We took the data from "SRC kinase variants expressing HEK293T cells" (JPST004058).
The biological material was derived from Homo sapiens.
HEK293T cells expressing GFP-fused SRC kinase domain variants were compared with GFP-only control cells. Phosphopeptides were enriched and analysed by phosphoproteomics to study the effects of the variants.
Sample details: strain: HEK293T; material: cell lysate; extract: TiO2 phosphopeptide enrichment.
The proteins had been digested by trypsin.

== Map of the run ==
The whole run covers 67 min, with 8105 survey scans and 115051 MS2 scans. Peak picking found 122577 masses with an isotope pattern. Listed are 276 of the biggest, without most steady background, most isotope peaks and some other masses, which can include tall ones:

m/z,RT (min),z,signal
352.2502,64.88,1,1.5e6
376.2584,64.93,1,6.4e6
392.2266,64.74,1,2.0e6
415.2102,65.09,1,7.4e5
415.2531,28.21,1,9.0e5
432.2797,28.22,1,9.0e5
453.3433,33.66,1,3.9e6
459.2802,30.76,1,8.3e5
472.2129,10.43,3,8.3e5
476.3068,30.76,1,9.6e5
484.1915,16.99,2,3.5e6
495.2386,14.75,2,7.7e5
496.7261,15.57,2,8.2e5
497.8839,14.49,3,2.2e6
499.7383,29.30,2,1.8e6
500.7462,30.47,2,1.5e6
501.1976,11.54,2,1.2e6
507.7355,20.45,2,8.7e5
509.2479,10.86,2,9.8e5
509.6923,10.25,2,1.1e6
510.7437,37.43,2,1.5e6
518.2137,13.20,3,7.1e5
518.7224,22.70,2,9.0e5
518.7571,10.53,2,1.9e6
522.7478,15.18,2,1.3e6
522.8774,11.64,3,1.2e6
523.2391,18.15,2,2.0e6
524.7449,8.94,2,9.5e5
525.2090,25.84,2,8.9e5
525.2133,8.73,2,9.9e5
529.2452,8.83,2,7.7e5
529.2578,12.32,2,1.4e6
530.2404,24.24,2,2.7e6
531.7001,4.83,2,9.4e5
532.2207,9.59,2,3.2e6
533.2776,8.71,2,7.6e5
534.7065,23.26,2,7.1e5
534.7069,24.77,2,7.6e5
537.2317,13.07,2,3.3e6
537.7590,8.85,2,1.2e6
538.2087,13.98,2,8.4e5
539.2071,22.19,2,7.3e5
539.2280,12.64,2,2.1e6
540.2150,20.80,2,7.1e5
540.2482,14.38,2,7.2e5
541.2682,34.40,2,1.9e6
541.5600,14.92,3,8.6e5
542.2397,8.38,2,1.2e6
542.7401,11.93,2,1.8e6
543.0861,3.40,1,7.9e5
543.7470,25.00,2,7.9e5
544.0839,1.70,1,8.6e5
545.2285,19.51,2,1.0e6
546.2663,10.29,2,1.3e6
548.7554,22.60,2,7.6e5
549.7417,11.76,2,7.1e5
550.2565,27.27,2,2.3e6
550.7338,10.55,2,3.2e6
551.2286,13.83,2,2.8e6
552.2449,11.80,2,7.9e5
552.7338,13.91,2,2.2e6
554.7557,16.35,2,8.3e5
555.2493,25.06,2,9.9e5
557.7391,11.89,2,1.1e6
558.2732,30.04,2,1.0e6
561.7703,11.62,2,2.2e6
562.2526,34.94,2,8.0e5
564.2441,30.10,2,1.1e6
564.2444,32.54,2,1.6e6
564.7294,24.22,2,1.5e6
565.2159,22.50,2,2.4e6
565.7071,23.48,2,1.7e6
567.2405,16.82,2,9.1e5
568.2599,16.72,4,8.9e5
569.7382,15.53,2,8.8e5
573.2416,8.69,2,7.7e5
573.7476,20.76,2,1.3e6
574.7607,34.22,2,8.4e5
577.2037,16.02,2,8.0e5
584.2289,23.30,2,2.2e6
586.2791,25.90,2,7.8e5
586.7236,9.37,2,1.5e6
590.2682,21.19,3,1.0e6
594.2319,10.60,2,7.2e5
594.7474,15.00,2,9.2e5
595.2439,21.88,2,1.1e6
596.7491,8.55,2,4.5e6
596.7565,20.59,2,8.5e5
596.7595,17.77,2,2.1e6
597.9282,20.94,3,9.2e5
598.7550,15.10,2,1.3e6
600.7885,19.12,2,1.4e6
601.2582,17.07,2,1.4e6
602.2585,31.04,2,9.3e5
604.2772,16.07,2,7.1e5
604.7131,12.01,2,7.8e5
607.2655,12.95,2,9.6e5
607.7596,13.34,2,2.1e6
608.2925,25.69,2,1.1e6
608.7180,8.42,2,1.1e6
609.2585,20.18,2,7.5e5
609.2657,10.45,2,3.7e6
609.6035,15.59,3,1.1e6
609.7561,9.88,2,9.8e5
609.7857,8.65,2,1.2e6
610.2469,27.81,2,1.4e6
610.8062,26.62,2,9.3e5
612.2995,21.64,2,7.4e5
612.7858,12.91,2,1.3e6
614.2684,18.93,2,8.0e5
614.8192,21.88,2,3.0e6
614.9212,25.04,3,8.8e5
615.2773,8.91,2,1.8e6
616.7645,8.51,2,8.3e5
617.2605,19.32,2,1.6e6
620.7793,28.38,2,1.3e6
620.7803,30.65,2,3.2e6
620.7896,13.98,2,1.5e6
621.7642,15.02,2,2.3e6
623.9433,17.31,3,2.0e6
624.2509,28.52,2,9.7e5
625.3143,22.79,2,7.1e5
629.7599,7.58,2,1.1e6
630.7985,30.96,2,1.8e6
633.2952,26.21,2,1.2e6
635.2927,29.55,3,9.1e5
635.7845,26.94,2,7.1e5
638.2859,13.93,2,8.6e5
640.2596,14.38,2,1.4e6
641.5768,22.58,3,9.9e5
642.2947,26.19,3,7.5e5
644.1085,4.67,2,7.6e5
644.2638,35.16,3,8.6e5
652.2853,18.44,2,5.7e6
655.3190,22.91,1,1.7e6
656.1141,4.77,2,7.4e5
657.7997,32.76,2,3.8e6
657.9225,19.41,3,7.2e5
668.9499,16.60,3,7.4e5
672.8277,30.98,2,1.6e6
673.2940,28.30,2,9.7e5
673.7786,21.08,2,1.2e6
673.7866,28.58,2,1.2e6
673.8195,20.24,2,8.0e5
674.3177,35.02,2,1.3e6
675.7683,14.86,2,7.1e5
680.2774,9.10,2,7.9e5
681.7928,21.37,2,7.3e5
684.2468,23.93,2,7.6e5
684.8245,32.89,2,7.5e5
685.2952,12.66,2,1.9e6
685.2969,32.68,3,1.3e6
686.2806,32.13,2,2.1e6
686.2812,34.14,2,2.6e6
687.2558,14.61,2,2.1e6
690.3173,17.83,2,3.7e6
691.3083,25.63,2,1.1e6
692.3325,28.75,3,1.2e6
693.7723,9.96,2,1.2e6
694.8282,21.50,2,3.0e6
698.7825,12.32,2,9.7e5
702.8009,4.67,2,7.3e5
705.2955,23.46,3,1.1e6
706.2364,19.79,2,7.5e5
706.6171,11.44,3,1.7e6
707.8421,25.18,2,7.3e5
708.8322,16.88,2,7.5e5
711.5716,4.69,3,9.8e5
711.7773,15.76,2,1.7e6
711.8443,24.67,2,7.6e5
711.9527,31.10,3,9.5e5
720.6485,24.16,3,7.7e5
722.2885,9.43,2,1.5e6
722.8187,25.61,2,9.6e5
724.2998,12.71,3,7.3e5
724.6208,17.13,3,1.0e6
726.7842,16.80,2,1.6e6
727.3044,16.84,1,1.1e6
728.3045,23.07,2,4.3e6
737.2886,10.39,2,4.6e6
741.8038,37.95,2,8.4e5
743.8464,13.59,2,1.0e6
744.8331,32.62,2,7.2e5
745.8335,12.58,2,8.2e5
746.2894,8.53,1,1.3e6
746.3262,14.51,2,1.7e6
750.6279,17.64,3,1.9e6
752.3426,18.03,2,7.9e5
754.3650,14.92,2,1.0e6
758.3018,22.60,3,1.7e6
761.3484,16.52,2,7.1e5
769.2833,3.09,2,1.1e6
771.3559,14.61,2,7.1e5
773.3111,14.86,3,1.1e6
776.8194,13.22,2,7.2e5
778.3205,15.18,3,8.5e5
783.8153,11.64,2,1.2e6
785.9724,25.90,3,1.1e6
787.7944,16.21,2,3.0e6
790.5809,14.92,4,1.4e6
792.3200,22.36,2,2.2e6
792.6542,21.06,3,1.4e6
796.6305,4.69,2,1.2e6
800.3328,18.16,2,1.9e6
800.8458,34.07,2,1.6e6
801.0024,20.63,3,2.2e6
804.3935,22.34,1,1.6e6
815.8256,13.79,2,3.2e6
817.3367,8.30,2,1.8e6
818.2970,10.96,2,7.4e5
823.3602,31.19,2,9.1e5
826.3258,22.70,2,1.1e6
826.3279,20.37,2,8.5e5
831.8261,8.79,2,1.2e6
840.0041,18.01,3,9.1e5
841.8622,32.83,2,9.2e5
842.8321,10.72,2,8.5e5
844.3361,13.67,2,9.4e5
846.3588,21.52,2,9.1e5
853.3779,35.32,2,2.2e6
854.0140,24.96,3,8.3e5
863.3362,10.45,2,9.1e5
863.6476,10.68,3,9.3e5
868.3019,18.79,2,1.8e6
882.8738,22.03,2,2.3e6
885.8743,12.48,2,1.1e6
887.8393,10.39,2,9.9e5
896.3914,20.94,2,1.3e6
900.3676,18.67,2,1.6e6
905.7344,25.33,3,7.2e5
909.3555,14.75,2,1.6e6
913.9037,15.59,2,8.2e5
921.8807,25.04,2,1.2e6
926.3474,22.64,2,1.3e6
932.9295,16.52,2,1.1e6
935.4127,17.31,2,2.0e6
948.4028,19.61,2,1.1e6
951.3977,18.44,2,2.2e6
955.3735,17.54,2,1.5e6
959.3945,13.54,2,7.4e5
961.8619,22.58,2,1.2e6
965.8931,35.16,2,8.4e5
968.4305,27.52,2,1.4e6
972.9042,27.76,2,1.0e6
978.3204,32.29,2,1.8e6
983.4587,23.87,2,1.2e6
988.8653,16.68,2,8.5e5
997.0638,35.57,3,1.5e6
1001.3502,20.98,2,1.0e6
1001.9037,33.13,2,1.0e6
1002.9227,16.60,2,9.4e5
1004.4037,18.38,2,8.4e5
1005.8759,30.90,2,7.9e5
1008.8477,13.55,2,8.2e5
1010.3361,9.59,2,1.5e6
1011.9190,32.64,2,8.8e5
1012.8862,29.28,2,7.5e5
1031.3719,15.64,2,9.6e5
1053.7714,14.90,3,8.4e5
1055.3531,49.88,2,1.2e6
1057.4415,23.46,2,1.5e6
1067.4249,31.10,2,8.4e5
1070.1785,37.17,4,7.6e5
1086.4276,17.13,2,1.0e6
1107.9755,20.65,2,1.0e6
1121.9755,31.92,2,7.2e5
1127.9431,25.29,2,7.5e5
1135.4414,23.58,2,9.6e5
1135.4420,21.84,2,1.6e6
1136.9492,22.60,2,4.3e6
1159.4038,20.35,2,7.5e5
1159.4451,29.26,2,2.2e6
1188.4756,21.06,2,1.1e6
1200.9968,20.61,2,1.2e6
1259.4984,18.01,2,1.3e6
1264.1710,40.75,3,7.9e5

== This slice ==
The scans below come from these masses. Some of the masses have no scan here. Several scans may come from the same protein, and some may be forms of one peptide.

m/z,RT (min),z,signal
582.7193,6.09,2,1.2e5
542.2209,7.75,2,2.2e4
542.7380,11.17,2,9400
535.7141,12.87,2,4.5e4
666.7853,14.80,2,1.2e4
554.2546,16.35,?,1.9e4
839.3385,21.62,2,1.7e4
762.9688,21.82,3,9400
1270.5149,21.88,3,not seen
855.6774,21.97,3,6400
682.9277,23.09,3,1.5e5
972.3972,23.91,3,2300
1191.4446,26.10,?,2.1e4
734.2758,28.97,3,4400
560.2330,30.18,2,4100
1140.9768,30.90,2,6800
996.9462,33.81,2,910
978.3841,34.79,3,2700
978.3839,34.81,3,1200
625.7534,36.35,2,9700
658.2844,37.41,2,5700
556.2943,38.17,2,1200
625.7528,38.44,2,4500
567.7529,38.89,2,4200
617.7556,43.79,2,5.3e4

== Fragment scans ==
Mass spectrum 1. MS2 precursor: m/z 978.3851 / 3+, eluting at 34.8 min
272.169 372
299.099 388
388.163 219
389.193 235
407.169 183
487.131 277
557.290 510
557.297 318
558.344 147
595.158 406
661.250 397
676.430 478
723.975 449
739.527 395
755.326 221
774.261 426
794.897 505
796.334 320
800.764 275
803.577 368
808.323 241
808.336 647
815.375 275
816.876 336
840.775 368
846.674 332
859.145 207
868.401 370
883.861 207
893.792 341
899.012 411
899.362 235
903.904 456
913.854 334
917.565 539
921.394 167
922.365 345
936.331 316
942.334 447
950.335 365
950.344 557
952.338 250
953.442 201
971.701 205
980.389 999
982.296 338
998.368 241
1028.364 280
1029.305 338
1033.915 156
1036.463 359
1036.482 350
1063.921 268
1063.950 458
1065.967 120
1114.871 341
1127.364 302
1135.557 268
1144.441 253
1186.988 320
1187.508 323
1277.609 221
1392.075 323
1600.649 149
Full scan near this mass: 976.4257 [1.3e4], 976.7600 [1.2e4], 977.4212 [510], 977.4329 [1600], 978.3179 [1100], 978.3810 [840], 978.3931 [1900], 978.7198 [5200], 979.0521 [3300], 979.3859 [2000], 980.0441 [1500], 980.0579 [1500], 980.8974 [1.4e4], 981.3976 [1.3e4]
What it could be:
1. DHQDY[+79.9663]C[+57.0215]EVC[+57.0215]QQGGEIILC[+57.0215]DTC[+57.0215]PR [likely]
Protein: Chromodomain-helicase-DNA-binding protein 4 (CHD4, Q14839) (or a close relative), if the peptide is right
Fragment assignments: 272.169 -> y2, 800.764 -> b12++, 808.323 -> y6, 815.375 -> y14-NH3++, 893.792 -> b14++, 903.904 -> y15++, 921.394 -> y7, 950.335 -> b15++, 953.442 -> y16++, 998.368 -> b16-NH3++, 1127.364 -> b8

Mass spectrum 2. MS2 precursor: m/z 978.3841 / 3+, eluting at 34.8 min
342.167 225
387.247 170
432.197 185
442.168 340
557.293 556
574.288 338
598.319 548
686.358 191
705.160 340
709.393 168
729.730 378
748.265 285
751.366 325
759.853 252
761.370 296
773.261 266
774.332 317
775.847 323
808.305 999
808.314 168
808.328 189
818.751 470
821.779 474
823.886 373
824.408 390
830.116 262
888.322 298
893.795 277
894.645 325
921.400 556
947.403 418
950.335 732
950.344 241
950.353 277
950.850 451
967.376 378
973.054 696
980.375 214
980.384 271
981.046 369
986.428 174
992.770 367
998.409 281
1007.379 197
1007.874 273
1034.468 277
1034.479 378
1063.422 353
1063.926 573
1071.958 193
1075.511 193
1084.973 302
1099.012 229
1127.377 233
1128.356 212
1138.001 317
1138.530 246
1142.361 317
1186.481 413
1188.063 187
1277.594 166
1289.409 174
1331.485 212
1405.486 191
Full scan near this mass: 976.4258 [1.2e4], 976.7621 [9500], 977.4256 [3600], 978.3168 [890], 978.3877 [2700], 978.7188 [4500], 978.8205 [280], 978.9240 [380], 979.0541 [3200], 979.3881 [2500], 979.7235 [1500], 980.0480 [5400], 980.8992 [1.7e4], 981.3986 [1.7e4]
What it could be:
1. DHQDY[+79.9663]C[+57.0215]EVC[+57.0215]QQGGEIILC[+57.0215]DTC[+57.0215]PR [very likely]
Protein: Chromodomain-helicase-DNA-binding protein 4 (CHD4, Q14839) (or a close relative)
Fragment assignments: 432.197 -> y3, 574.288 -> y9++, 759.853 -> y13++, 808.305 -> y6, 823.886 -> y14++, 893.795 -> b14++, 921.400 -> y7, 950.335 -> b15++, 1034.479 -> y8, 1063.422 -> b17++, 1063.926 -> b17++ iso1, 1331.485 -> b21++

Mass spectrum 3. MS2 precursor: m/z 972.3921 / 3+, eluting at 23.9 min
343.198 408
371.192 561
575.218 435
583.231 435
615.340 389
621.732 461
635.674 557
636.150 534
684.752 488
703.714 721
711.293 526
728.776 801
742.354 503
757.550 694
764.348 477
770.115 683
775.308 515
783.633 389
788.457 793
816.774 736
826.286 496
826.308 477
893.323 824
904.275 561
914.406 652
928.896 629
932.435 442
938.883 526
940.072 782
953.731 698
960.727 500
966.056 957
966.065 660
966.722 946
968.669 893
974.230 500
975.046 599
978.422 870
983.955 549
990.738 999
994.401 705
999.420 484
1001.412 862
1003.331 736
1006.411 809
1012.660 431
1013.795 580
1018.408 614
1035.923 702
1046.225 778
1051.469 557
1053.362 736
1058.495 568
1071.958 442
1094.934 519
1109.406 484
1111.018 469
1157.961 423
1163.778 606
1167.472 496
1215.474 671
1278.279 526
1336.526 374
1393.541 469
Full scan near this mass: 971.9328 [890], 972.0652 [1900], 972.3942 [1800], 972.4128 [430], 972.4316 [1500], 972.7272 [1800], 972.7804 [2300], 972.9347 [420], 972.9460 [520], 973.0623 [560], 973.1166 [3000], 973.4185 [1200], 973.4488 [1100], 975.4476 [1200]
What it could be:
1. EIQNDEDSQTNSVWTEHS[+79.9663]NEETNK with an M+1 precursor [long shot]
2. EIQNDEDSQTNSVWT[+79.9663]EHSNEETNK with an M+1 precursor [long shot]
3. EIQNDEDSQTNS[+79.9663]VWTEHSNEETNK with an M+1 precursor [long shot]
4. EIQNDEDSQTNSVWTEHSNEET[+79.9663]NK with an M+1 precursor [long shot]
The doubt is over which residue is modified.
Protein: SMC5-SMC6 complex localization factor protein 1 (SLF1, Q9BQI6), if the peptide is right
Fragment assignments (first sequence): 343.198 -> a3, 371.192 -> b3, 575.218 -> y9-H2O++, 711.293 -> b6-H2O, 966.056 -> precursor-H2O+++, 1035.923 -> y17++, 1157.961 -> y19++, 1215.474 -> y20++, 1336.526 -> y22++

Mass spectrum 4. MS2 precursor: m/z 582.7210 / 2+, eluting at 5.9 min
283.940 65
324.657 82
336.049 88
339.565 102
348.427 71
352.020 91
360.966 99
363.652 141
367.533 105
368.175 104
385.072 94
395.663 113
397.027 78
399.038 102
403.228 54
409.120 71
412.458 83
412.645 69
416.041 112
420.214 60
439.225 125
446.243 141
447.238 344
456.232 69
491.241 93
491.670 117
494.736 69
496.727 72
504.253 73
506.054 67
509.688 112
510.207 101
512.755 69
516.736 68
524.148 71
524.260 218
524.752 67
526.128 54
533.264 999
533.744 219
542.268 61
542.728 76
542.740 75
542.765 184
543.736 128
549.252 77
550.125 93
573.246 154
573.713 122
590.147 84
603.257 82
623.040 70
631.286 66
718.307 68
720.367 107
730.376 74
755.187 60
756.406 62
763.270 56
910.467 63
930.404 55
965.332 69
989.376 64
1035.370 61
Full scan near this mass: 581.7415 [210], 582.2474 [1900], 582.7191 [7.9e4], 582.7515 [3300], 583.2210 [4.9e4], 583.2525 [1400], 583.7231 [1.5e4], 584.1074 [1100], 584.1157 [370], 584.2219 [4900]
What it could be:
1. S[+79.9663]KSS[+79.9663]DPDLR [long shot]
2. SKS[+79.9663]S[+79.9663]DPDLR [long shot]
3. S[+79.9663]KS[+79.9663]SDPDLR [long shot]
The doubt is over which residue is modified.
Protein: Zinc finger C3H1 domain-containing protein (ZFC3H1, O60293)
Fragment assignments (first sequence): 403.228 -> y3, 550.125 -> b4, 573.713 -> precursor-H2O++

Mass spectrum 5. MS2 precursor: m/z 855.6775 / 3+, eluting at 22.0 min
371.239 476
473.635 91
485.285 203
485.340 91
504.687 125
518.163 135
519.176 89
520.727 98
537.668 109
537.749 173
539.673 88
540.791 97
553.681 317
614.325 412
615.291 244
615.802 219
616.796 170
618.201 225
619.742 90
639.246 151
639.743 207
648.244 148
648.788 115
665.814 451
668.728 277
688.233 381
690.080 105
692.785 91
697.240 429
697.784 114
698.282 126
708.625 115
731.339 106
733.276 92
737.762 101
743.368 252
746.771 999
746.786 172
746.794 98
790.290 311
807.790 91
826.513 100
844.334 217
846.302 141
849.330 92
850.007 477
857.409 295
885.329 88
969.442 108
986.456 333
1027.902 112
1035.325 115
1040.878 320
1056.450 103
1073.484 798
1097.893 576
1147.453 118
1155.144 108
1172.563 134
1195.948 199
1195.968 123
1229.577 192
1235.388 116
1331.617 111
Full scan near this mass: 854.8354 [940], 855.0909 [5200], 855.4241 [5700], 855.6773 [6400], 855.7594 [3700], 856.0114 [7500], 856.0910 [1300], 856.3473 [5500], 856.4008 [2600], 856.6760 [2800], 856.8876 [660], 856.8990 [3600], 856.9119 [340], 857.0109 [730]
What it could be:
1. S[+79.9663]REQSS[+79.9663]EAAETGVSENEENPVR [long shot]
2. S[+79.9663]REQS[+79.9663]SEAAETGVSENEENPVR [long shot]
3. SREQS[+79.9663]S[+79.9663]EAAETGVSENEENPVR [long shot]
The doubt is over which residue is modified.
Protein: Sister chromatid cohesion protein PDS5 homolog A (PDS5A, Q29RF7)
Fragment assignments (first sequence): 371.239 -> y3, 473.635 -> b7-H2O++, 485.285 -> y4, 504.687 -> b9-H3PO4++, 518.163 -> b8++, 553.681 -> b9++, 614.325 -> y5, 615.291 -> y11++, 618.201 -> b10++, 619.742 -> b11-H3PO4++, 648.244 -> b12-H3PO4++, 665.814 -> y12++, 668.728 -> b11++, 688.233 -> b12-H2O++, 697.240 -> b12++, 697.784 -> b13-H3PO4++, 698.282 -> b13-H3PO4++ iso1, 737.762 -> b13-H2O++, 743.368 -> y6, 746.771 -> b13++, 790.290 -> b14++, 846.302 -> b15-NH3++, 850.007 -> precursor-NH3+++, 857.409 -> y7, 986.456 -> y8, 1035.325 -> b8, 1040.878 -> b18++, 1056.450 -> y9-NH3, 1073.484 -> y9, 1097.893 -> b19++, 1172.563 -> y10, 1195.948 -> b21++, 1229.577 -> y11, 1235.388 -> b10

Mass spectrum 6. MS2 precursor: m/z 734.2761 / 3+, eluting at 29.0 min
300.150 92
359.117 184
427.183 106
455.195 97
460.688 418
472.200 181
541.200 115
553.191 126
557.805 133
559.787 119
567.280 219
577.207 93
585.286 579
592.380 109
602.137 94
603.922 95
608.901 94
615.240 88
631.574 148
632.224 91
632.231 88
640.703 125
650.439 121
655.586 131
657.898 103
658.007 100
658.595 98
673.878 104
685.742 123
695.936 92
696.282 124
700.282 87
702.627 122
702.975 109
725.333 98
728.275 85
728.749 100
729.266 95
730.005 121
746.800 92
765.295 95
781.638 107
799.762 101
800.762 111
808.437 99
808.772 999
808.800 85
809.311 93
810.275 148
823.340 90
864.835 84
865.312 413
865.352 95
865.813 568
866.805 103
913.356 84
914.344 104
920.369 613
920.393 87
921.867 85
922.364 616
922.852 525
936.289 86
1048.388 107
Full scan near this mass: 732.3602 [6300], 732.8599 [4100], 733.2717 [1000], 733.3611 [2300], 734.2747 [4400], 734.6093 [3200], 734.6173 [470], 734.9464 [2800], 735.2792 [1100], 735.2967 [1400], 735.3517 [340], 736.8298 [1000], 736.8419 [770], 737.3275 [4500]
What it could be:
1. DGGELLC[+57.0215]C[+57.0215]DTC[+57.0215]PSSY[+79.9663]HIH [likely]
2. DGGELLC[+57.0215]C[+57.0215]DTC[+57.0215]PSS[+79.9663]YHIH [long shot]
The doubt is over which residue is modified.
Protein: Chromodomain-helicase-DNA-binding protein 4 (CHD4, Q14839)
Fragment assignments (first sequence): 359.117 -> b4, 460.688 -> y7++, 472.200 -> b5, 567.280 -> b6-H2O, 585.286 -> b6, 695.936 -> y17+++, 728.275 -> precursor-H2O+++, 728.749 -> y11++, 765.295 -> internal-PSSY[+79.9663]HI, 799.762 -> y12-H2O++, 808.772 -> y12++, 865.312 -> y13++, 865.813 -> y13++ iso1, 920.369 -> y7, 921.867 -> y14++

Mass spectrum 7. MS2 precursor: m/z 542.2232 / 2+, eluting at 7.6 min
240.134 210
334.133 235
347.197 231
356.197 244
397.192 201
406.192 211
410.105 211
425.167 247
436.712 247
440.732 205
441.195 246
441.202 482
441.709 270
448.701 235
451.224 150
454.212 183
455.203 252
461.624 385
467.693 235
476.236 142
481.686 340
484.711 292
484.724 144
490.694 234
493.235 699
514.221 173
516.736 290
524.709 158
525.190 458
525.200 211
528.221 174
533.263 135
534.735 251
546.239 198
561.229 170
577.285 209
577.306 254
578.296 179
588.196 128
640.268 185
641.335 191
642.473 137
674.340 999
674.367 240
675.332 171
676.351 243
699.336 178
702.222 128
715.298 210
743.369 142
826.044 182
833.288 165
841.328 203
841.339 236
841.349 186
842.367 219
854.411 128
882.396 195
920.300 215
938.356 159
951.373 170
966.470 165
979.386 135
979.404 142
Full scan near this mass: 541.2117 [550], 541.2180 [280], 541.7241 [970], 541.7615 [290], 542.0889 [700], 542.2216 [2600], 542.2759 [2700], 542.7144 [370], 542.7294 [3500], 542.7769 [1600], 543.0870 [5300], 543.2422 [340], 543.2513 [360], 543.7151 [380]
What it could be:
1. NQS[+79.9663]PTEAEK [near certain]
Protein: Nuclear pore complex protein Nup88 (NUP88, Q99567)
Fragment assignments: 347.197 -> y3, 410.105 -> b3, 476.236 -> y4, 493.235 -> precursor-H3PO4++, 577.285 -> y5, 674.340 -> y6, 743.369 -> y7-H3PO4, 841.339 -> y7, 920.300 -> b8-NH3, 951.373 -> y8-H2O

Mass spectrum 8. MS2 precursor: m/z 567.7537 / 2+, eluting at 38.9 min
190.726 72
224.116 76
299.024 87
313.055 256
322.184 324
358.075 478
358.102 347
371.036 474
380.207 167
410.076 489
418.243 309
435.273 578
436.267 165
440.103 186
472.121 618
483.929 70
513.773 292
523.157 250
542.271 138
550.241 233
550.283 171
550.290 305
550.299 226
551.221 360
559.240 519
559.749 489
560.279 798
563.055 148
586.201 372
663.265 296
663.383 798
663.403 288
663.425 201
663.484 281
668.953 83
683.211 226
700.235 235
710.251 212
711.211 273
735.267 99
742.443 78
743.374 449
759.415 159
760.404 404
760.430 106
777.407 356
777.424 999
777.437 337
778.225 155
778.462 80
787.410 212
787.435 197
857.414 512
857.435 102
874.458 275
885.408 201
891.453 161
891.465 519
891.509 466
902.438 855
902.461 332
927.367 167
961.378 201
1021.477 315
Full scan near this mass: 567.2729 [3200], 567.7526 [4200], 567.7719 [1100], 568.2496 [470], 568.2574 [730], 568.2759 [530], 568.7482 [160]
What it could be:
1. Y[+79.9663]NNLDLFR [near certain]
Protein: Zinc finger C3H1 domain-containing protein (ZFC3H1, O60293)
Fragment assignments: 322.184 -> y2, 358.075 -> b2, 380.207 -> y6-H2O++, 418.243 -> y3-NH3, 435.273 -> y3, 472.121 -> b3, 550.299 -> y4, 559.240 -> precursor-NH3++, 663.383 -> y5, 683.211 -> b5-NH3, 700.235 -> b5, 759.415 -> y6-H2O, 760.404 -> y6-NH3, 777.424 -> y6, 874.458 -> y7-NH3, 891.465 -> y7

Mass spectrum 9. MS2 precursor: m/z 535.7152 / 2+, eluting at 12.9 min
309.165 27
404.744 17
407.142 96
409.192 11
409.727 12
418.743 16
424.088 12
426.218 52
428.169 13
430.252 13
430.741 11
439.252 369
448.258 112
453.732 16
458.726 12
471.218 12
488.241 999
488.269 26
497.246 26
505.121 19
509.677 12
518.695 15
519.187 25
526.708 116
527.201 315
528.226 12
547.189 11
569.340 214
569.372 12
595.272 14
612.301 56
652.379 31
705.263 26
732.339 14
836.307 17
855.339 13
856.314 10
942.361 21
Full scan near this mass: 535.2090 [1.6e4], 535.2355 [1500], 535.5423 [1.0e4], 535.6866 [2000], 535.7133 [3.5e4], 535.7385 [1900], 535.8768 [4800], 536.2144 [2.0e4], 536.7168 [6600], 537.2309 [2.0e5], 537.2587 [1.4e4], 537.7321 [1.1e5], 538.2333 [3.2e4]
What it could be:
1. QSY[+79.9663]WNHR [near certain]
Protein: Chromodomain-helicase-DNA-binding protein 4 (CHD4, Q14839)
Fragment assignments: 409.192 -> y3-NH3, 426.218 -> y3, 428.169 -> y5++, 526.708 -> precursor-H2O++, 527.201 -> precursor-NH3++, 595.272 -> y4-NH3, 612.301 -> y4, 855.339 -> y5, 942.361 -> y6

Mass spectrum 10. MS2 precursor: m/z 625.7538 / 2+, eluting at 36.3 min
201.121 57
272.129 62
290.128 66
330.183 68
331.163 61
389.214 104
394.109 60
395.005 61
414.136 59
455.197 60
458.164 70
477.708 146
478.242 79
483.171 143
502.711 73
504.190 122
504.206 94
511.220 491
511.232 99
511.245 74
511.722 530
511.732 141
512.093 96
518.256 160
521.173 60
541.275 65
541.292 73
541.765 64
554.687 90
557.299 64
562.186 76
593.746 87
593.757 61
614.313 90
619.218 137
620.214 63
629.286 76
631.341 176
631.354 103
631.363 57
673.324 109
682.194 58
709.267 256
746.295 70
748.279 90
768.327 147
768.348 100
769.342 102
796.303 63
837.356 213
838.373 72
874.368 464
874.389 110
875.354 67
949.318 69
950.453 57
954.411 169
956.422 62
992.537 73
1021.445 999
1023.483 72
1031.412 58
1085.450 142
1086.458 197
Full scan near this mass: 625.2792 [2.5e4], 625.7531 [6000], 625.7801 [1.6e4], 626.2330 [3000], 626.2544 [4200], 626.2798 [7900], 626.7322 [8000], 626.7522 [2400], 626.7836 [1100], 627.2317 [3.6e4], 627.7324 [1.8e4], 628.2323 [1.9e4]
What it could be:
1. Y[+79.9663]GIKPEWMM[+15.9949] [very likely]
2. Y[+79.9663]GIKPEWM[+15.9949]M [long shot]
The doubt is over which residue is modified.
Protein: Chromodomain-helicase-DNA-binding protein 4 (CHD4, Q14839) (or a close relative)
Fragment assignments (first sequence): 414.136 -> b3, 477.708 -> b7++, 483.171 -> y3, 709.267 -> y5, 768.327 -> b6, 837.356 -> y6, 950.453 -> y7, 954.411 -> b7, 1085.450 -> b8

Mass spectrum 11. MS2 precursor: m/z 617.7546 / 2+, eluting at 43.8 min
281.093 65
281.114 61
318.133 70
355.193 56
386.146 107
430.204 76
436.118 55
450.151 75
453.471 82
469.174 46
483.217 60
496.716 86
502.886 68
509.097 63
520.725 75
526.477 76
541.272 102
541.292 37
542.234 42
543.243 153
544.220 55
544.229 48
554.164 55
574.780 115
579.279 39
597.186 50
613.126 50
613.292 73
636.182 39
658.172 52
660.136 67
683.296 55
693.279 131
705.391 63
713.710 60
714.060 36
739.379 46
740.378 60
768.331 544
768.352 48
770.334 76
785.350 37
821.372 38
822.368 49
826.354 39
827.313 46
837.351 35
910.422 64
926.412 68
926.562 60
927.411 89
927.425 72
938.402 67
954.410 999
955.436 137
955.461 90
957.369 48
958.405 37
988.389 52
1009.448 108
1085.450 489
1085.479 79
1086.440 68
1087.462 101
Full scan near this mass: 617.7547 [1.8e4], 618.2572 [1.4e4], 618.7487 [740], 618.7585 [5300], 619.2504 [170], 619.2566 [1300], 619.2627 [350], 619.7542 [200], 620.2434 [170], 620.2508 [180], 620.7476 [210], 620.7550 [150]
Relative to scan 10, the neutral mass is about 16.00 Da lighter. The peaks in common include scan 10's b6, b7 and b8. Moved by the same mass: that scan's y5 to 693.279, y6 to 821.372.
What it could be:
1. Y[+79.9663]GIKPEWMM [near certain]
Protein: Chromodomain-helicase-DNA-binding protein 4 (CHD4, Q14839) (or a close relative)
Fragment assignments: 386.146 -> a3, 541.272 -> internal-KPEW, 542.234 -> b4, 544.220 -> internal-PEWM, 693.279 -> y5, 768.331 -> b6, 821.372 -> y6, 926.412 -> a7, 954.410 -> b7, 1085.450 -> b8

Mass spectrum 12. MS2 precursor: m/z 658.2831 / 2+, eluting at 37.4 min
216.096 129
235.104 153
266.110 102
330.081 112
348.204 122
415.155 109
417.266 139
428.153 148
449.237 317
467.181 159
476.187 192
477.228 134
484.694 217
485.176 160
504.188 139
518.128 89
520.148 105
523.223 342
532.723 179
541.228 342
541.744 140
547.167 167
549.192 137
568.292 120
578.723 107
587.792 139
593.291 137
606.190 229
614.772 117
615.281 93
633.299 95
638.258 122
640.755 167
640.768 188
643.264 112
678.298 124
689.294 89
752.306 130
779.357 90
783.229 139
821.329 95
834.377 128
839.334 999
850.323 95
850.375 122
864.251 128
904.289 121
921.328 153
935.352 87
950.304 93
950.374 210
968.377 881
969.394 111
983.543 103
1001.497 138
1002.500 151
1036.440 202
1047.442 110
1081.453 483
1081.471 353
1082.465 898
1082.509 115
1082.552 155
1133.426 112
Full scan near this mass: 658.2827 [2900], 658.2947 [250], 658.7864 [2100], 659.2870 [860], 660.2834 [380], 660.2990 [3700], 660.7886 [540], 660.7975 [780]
What it could be:
1. SFLESNY[+79.9663]FTK [near certain]
Protein: Zinc finger C3H1 domain-containing protein (ZFC3H1, O60293)
Fragment assignments: 235.104 -> b2, 449.237 -> a4, 476.187 -> y7-NH3++, 477.228 -> b4, 484.694 -> y7++, 532.723 -> y8-NH3++, 541.228 -> y8++, 606.190 -> internal-NY[+79.9663]FT, 614.772 -> y9++, 638.258 -> y4, 678.298 -> b6, 752.306 -> y5, 821.329 -> y6-H2O, 839.334 -> y6, 921.328 -> b7, 950.374 -> y7-H2O, 968.377 -> y7, 1081.453 -> y8

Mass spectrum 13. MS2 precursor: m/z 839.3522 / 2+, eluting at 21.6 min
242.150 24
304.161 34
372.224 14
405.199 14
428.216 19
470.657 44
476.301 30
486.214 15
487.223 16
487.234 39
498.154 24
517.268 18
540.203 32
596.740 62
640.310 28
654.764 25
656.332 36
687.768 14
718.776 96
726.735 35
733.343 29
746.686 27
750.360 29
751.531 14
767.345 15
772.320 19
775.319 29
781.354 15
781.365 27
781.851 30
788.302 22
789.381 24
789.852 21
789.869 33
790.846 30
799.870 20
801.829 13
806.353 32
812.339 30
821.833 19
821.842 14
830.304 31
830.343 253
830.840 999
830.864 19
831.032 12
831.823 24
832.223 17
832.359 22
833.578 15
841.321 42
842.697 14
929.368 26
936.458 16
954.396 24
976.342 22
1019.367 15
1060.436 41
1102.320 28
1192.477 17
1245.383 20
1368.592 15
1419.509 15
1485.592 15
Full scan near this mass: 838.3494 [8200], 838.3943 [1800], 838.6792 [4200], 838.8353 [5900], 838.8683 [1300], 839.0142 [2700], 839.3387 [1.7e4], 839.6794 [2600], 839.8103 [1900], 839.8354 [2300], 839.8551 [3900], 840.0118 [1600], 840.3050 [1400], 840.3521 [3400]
What it could be:
1. QLEDLSY[+79.9663]C[+57.0215]REER [near certain]
Protein: Nuclear pore complex protein Nup88 (NUP88, Q99567)
Fragment assignments: 242.150 -> b2, 304.161 -> y2, 486.214 -> b4, 540.203 -> y7++, 596.740 -> y8++, 687.768 -> b10++, 718.776 -> y10++, 775.319 -> y11++, 830.343 -> precursor-H2O++, 830.840 -> precursor-NH3++, 929.368 -> b7, 1192.477 -> y8, 1419.509 -> y10-NH3, 1485.592 -> b11-H2O

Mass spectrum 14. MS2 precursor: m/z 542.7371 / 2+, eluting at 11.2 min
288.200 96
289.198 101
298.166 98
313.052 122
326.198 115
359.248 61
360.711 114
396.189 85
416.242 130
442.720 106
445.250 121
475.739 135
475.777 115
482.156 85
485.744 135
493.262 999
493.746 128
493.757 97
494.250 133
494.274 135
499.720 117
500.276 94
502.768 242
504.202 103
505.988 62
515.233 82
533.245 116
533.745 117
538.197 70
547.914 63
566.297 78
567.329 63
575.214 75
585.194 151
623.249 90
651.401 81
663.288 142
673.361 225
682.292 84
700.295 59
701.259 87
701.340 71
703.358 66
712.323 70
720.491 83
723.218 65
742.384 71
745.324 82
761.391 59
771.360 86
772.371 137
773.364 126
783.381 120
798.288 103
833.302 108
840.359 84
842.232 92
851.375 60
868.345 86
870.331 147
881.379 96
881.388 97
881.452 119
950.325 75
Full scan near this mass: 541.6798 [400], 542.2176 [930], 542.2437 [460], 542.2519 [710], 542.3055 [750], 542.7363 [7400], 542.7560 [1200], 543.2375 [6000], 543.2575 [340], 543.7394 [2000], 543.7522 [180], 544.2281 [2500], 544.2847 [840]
What it could be:
1. SKSS[+79.9663]DPDLR [long shot]
2. SKS[+79.9663]SDPDLR [long shot]
3. S[+79.9663]KSSDPDLR [long shot]
The doubt is over which residue is modified.
Protein: Zinc finger C3H1 domain-containing protein (ZFC3H1, O60293), if the peptide is right
Fragment assignments (first sequence): 288.200 -> y2, 493.746 -> precursor-H3PO4++, 494.250 -> precursor-H3PO4++ iso1, 500.276 -> y4, 585.194 -> b5, 771.360 -> y7-H3PO4

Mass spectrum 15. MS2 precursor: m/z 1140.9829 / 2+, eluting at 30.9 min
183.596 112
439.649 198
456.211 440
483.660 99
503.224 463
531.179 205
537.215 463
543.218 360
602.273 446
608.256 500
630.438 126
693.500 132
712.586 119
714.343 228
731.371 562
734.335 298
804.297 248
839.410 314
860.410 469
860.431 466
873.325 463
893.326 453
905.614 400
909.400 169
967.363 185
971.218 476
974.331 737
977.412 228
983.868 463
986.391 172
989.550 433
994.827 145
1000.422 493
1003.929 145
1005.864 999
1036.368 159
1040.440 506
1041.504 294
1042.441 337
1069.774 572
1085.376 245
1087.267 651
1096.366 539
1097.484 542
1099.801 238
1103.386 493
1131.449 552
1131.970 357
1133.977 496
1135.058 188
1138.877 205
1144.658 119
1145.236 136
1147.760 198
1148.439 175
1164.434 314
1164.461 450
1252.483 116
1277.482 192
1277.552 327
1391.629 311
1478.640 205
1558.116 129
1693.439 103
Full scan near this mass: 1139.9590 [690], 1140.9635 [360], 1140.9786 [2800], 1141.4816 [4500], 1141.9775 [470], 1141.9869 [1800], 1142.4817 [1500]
What it could be:
1. LVY[+79.9663]STC[+57.0215]SLC[+57.0215]QEENEDVVR [very likely]
Protein: 28S rRNA (cytosine-C(5))-methyltransferase (NSUN5, Q96P11)
Fragment assignments: 543.218 -> b4, 714.343 -> y6-NH3, 731.371 -> y6, 804.297 -> b6, 860.410 -> y7, 873.325 -> b7-H2O, 986.391 -> b8-H2O, 1131.970 -> precursor-H2O++, 1164.434 -> b9, 1277.552 -> y10

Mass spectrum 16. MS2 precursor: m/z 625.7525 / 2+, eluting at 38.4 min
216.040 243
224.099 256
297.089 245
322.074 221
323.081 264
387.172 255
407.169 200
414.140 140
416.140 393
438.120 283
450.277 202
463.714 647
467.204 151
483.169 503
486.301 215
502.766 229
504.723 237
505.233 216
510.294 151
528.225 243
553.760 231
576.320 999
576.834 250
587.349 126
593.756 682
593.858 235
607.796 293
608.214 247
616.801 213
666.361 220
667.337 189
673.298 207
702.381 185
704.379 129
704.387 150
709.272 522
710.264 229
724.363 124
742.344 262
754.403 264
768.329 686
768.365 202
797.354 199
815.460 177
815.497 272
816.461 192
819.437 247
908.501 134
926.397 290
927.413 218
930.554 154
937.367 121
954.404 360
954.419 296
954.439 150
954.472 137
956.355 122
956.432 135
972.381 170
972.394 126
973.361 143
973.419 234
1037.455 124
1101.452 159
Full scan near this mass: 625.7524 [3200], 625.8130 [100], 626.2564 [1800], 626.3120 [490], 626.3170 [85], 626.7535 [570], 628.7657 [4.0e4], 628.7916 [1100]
The same precursor as scan 10, but 2 min later. A modification may sit on another residue here, which would move the fragments between the two sites. Recurring here: scan 10's b3, b6, b7, y3 and y5.
What it could be:
1. Y[+79.9663]GIKPEWM[+15.9949]M [very likely]
2. Y[+79.9663]GIKPEWMM[+15.9949] [long shot]
The doubt is over which residue is modified.
Protein: Chromodomain-helicase-DNA-binding protein 4 (CHD4, Q14839) (or a close relative)
Fragment assignments (first sequence): 216.040 -> a1, 297.089 -> y2, 414.140 -> b3, 483.169 -> y3, 593.756 -> precursor-CH4SO++, 709.272 -> y5, 768.329 -> b6, 937.367 -> b7-NH3, 954.419 -> b7, 1101.452 -> b8

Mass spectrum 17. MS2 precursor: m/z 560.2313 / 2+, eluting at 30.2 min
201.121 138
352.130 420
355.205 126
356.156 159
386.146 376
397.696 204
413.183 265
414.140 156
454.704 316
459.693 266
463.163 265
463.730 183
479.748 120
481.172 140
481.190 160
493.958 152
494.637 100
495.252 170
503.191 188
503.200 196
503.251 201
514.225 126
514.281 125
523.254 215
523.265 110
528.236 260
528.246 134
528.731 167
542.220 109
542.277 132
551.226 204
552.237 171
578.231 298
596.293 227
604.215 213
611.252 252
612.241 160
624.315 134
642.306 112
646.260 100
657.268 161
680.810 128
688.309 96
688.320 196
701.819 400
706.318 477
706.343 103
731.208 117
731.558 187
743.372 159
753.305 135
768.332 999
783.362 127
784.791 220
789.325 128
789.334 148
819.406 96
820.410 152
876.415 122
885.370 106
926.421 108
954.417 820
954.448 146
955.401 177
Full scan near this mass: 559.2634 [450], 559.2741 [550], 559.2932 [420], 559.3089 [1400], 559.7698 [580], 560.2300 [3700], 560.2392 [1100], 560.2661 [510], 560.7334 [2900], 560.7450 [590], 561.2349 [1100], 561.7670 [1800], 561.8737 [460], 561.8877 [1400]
Relative to scan 16, the neutral mass is about 131.04 Da lighter. Recurring here: that scan's b3, b6 and b7. Moved by the same mass: that scan's y3 to 352.130 (y2 here), y5 to 578.231 (y4 here).
What it could be:
1. Y[+79.9663]GIKPEWM[+15.9949] [near certain]
Protein: Chromodomain-helicase-DNA-binding protein 4 (CHD4, Q14839) (or a close relative)
Fragment assignments: 352.130 -> y2, 386.146 -> a3, 414.140 -> b3, 463.163 -> y3-H2O, 481.172 -> y3, 514.225 -> y4-CH4SO, 551.226 -> precursor-H2O++, 578.231 -> y4, 688.309 -> y5-H2O, 706.318 -> y5, 768.332 -> b6, 819.406 -> y6, 876.415 -> y7, 954.417 -> b7

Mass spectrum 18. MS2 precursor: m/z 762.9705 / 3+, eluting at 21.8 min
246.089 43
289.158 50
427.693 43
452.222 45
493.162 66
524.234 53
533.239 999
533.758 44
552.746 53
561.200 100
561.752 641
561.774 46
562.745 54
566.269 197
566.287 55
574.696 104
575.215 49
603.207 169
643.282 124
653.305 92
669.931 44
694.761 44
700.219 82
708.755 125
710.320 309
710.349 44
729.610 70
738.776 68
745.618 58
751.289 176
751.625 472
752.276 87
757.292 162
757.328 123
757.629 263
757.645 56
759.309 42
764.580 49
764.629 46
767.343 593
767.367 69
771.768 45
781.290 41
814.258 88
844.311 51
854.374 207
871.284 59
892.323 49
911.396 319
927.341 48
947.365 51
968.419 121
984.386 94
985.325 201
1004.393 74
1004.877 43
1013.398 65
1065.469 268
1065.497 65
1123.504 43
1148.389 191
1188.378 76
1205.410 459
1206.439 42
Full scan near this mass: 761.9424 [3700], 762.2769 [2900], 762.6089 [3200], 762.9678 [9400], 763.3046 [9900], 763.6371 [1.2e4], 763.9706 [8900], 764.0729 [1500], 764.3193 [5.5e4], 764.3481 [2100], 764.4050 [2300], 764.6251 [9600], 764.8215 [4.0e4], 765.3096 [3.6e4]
What it could be: no reliable match

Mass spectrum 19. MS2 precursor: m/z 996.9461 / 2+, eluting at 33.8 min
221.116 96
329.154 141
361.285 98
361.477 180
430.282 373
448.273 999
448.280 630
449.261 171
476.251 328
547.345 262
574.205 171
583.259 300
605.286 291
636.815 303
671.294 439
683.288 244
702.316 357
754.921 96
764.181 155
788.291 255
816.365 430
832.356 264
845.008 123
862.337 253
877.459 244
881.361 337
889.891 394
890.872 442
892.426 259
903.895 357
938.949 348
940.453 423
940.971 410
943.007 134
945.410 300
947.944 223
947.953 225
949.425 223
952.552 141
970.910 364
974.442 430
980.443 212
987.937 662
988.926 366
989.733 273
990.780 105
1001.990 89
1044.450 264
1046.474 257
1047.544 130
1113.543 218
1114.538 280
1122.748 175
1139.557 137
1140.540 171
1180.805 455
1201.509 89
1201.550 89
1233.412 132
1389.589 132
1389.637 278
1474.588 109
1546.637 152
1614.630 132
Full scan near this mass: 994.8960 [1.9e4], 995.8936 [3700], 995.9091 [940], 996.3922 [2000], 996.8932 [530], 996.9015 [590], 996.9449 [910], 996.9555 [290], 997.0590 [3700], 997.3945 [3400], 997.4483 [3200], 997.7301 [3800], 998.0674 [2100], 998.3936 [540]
What it could be:
1. TLNFEDQTS[+79.9663]TDNVSITK [very likely]
2. TLNFEDQTST[+79.9663]DNVSITK [long shot]
The doubt is over which residue is modified.
Protein: Zinc finger C3H1 domain-containing protein (ZFC3H1, O60293)
Fragment assignments (first sequence): 448.273 -> y4, 476.251 -> b4, 547.345 -> y5, 605.286 -> b5, 702.316 -> b6-H2O, 877.459 -> y8, 881.361 -> y15-NH3++, 889.891 -> y15++, 947.953 -> precursor-H3PO4++, 949.425 -> b8, 987.937 -> precursor-H2O++, 1044.450 -> y9, 1047.544 -> y10-H3PO4, 1614.630 -> b14-H2O

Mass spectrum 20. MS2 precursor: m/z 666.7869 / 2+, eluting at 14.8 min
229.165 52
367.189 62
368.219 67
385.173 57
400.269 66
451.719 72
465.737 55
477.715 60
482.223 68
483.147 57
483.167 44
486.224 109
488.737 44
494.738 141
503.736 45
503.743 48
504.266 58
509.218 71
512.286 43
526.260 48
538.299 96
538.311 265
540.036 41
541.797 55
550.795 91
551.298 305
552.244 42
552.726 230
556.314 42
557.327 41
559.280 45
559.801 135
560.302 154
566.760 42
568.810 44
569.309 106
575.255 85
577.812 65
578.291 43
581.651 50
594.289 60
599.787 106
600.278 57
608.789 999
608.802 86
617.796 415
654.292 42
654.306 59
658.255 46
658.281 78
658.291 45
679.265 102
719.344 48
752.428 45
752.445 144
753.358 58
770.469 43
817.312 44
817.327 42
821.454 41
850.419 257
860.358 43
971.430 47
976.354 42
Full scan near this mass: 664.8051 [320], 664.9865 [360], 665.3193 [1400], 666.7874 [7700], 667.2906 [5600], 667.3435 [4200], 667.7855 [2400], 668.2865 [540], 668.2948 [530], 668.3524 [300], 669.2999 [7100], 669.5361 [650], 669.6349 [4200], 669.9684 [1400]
What it could be:
1. LDSS[+79.9663]PVSS[+79.9663]PRK [likely]
2. LDSS[+79.9663]PVS[+79.9663]SPRK [long shot]
3. LDS[+79.9663]SPVSS[+79.9663]PRK [long shot]
The doubt is over which residue is modified.
Protein: Zinc finger C3H1 domain-containing protein (ZFC3H1, O60293)
Fragment assignments (first sequence): 385.173 -> b4-H3PO4, 400.269 -> y3, 482.223 -> b5-H3PO4, 483.147 -> b4, 503.743 -> y9-H3PO4++, 509.218 -> y8++, 552.726 -> y9++, 556.314 -> y5-H3PO4, 617.796 -> precursor-H3PO4++, 654.292 -> y5, 658.281 -> precursor-NH3++, 679.265 -> b6, 752.445 -> y7-H3PO4, 753.358 -> y6, 850.419 -> y7

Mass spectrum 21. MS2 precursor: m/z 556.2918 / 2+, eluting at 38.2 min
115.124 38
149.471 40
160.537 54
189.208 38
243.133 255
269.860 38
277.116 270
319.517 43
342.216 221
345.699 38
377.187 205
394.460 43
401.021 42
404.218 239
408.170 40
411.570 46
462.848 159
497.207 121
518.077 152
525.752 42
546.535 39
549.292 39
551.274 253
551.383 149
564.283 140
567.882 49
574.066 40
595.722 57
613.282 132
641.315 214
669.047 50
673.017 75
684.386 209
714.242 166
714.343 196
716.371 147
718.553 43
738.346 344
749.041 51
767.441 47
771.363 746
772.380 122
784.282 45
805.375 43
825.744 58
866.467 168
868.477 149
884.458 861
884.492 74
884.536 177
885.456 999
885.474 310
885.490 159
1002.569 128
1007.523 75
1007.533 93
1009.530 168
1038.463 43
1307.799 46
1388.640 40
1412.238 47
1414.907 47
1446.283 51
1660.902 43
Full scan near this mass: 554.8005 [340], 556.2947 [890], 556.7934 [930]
What it could be:
1. NIIGYFEQK [likely]
Protein: Endoplasmic reticulum resident protein 44 (ERP44, Q9BS26), if the peptide is right
Fragment assignments: 377.187 -> y6-H2O++, 404.218 -> y3, 551.274 -> y4, 714.343 -> y5, 771.363 -> y6, 884.458 -> y7

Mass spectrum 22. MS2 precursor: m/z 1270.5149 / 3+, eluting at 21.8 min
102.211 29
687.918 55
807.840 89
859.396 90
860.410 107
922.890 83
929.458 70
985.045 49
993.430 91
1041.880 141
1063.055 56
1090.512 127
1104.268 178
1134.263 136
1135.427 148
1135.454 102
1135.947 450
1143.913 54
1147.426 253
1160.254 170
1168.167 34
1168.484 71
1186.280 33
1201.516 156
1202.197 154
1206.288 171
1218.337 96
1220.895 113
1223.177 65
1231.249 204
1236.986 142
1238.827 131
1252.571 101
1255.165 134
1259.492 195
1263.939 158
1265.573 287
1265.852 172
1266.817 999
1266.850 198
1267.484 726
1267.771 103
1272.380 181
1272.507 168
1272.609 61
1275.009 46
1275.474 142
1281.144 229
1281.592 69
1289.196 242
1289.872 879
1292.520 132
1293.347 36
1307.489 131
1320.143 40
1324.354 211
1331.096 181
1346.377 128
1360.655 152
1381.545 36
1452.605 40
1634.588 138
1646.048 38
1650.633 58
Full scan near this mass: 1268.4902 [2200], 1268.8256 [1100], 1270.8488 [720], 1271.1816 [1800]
What it could be: unassigned

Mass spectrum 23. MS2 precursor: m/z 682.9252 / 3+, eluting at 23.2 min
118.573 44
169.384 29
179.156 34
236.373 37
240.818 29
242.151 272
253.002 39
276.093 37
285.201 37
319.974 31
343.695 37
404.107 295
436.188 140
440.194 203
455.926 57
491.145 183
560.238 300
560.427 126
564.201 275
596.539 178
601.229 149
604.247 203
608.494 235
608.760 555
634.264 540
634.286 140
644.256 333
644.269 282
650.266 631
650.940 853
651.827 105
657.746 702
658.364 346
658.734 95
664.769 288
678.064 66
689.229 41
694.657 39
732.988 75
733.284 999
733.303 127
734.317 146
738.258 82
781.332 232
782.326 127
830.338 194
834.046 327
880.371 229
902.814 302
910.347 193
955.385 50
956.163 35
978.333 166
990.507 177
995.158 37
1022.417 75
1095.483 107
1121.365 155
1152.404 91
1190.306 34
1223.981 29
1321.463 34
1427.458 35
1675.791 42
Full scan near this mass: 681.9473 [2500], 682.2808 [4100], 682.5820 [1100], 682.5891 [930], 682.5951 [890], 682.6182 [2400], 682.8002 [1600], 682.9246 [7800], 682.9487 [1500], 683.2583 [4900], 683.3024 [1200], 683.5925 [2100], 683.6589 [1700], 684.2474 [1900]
What it could be:
1. KNDMDEPPS[+79.9663]GDFGGDEEK [very likely]
Protein: Chromodomain-helicase-DNA-binding protein 4 (CHD4, Q14839)
Fragment assignments: 491.145 -> internal-DMDE, 560.238 -> y11-H3PO4++, 604.247 -> b5, 608.760 -> y12-H3PO4++, 634.264 -> y6, 650.266 -> precursor-H3PO4+++, 657.746 -> y12++, 733.284 -> b6, 781.332 -> y7, 830.338 -> b7, 902.814 -> y16++, 910.347 -> b8-NH3, 1022.417 -> y10-H3PO4

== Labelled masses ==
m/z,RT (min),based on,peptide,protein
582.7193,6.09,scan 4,S[+79.9663]KSS[+79.9663]DPDLR (site uncertain),ZFC3H1
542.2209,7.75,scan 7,NQS[+79.9663]PTEAEK,NUP88
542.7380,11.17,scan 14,SKSS[+79.9663]DPDLR (only a guess),"ZFC3H1, if the peptide is right"
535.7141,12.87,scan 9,QSY[+79.9663]WNHR,CHD4
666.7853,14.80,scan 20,LDSS[+79.9663]PVSS[+79.9663]PRK (site uncertain),ZFC3H1
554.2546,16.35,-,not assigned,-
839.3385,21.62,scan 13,QLEDLSY[+79.9663]C[+57.0215]REER,NUP88
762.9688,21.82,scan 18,not assigned,-
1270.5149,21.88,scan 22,not assigned,-
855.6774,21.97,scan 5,S[+79.9663]REQSS[+79.9663]EAAETGVSENEENPVR (site uncertain),PDS5A
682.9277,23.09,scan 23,KNDMDEPPS[+79.9663]GDFGGDEEK,CHD4
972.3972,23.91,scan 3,EIQNDEDSQTNSVWTEHS[+79.9663]NEETNK with an M+1 precursor (only a guess),"SLF1, if the peptide is right"
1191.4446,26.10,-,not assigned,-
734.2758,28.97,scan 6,DGGELLC[+57.0215]C[+57.0215]DTC[+57.0215]PSSY[+79.9663]HIH (site uncertain),CHD4
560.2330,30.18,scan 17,Y[+79.9663]GIKPEWM[+15.9949],CHD4 (or a close relative)
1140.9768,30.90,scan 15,LVY[+79.9663]STC[+57.0215]SLC[+57.0215]QEENEDVVR,NSUN5
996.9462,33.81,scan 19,TLNFEDQTS[+79.9663]TDNVSITK (site uncertain),ZFC3H1
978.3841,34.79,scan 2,DHQDY[+79.9663]C[+57.0215]EVC[+57.0215]QQGGEIILC[+57.0215]DTC[+57.0215]PR,CHD4 (or a close relative)
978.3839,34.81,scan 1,DHQDY[+79.9663]C[+57.0215]EVC[+57.0215]QQGGEIILC[+57.0215]DTC[+57.0215]PR (uncertain),"CHD4 (or a close relative), if the peptide is right"
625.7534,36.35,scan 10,Y[+79.9663]GIKPEWMM[+15.9949] (site uncertain),CHD4 (or a close relative)
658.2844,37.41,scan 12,SFLESNY[+79.9663]FTK,ZFC3H1
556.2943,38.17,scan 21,NIIGYFEQK (uncertain),"ERP44, if the peptide is right"
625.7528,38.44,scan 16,Y[+79.9663]GIKPEWM[+15.9949]M (site uncertain),CHD4 (or a close relative)
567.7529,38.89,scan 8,Y[+79.9663]NNLDLFR,ZFC3H1
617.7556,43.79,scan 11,Y[+79.9663]GIKPEWMM,CHD4 (or a close relative)

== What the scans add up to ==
- Scans 2, 6, 9, 10, 11, 16, 17 and 23: 6 peptides of Chromodomain-helicase-DNA-binding protein 4 (CHD4, Q14839). These scans cover residues 368-390, 457-474, 577-594, 615-623 and 669-675 of its 1912 residues. 3 of the peptides could also come from a close relative. Scan 1 may belong here too.
- Scans 4, 8, 12, 19 and 20: 5 peptides of Zinc finger C3H1 domain-containing protein (ZFC3H1, O60293). These scans cover residues 263-279, 500-508, 946-956, 1046-1055 and 1708-1715 of its 1989 residues. Scan 14 may belong here too.
- Scans 7 and 13: 2 peptides of Nuclear pore complex protein Nup88 (NUP88, Q99567). These scans cover residues 33-41 and 601-612 of its 741 residues.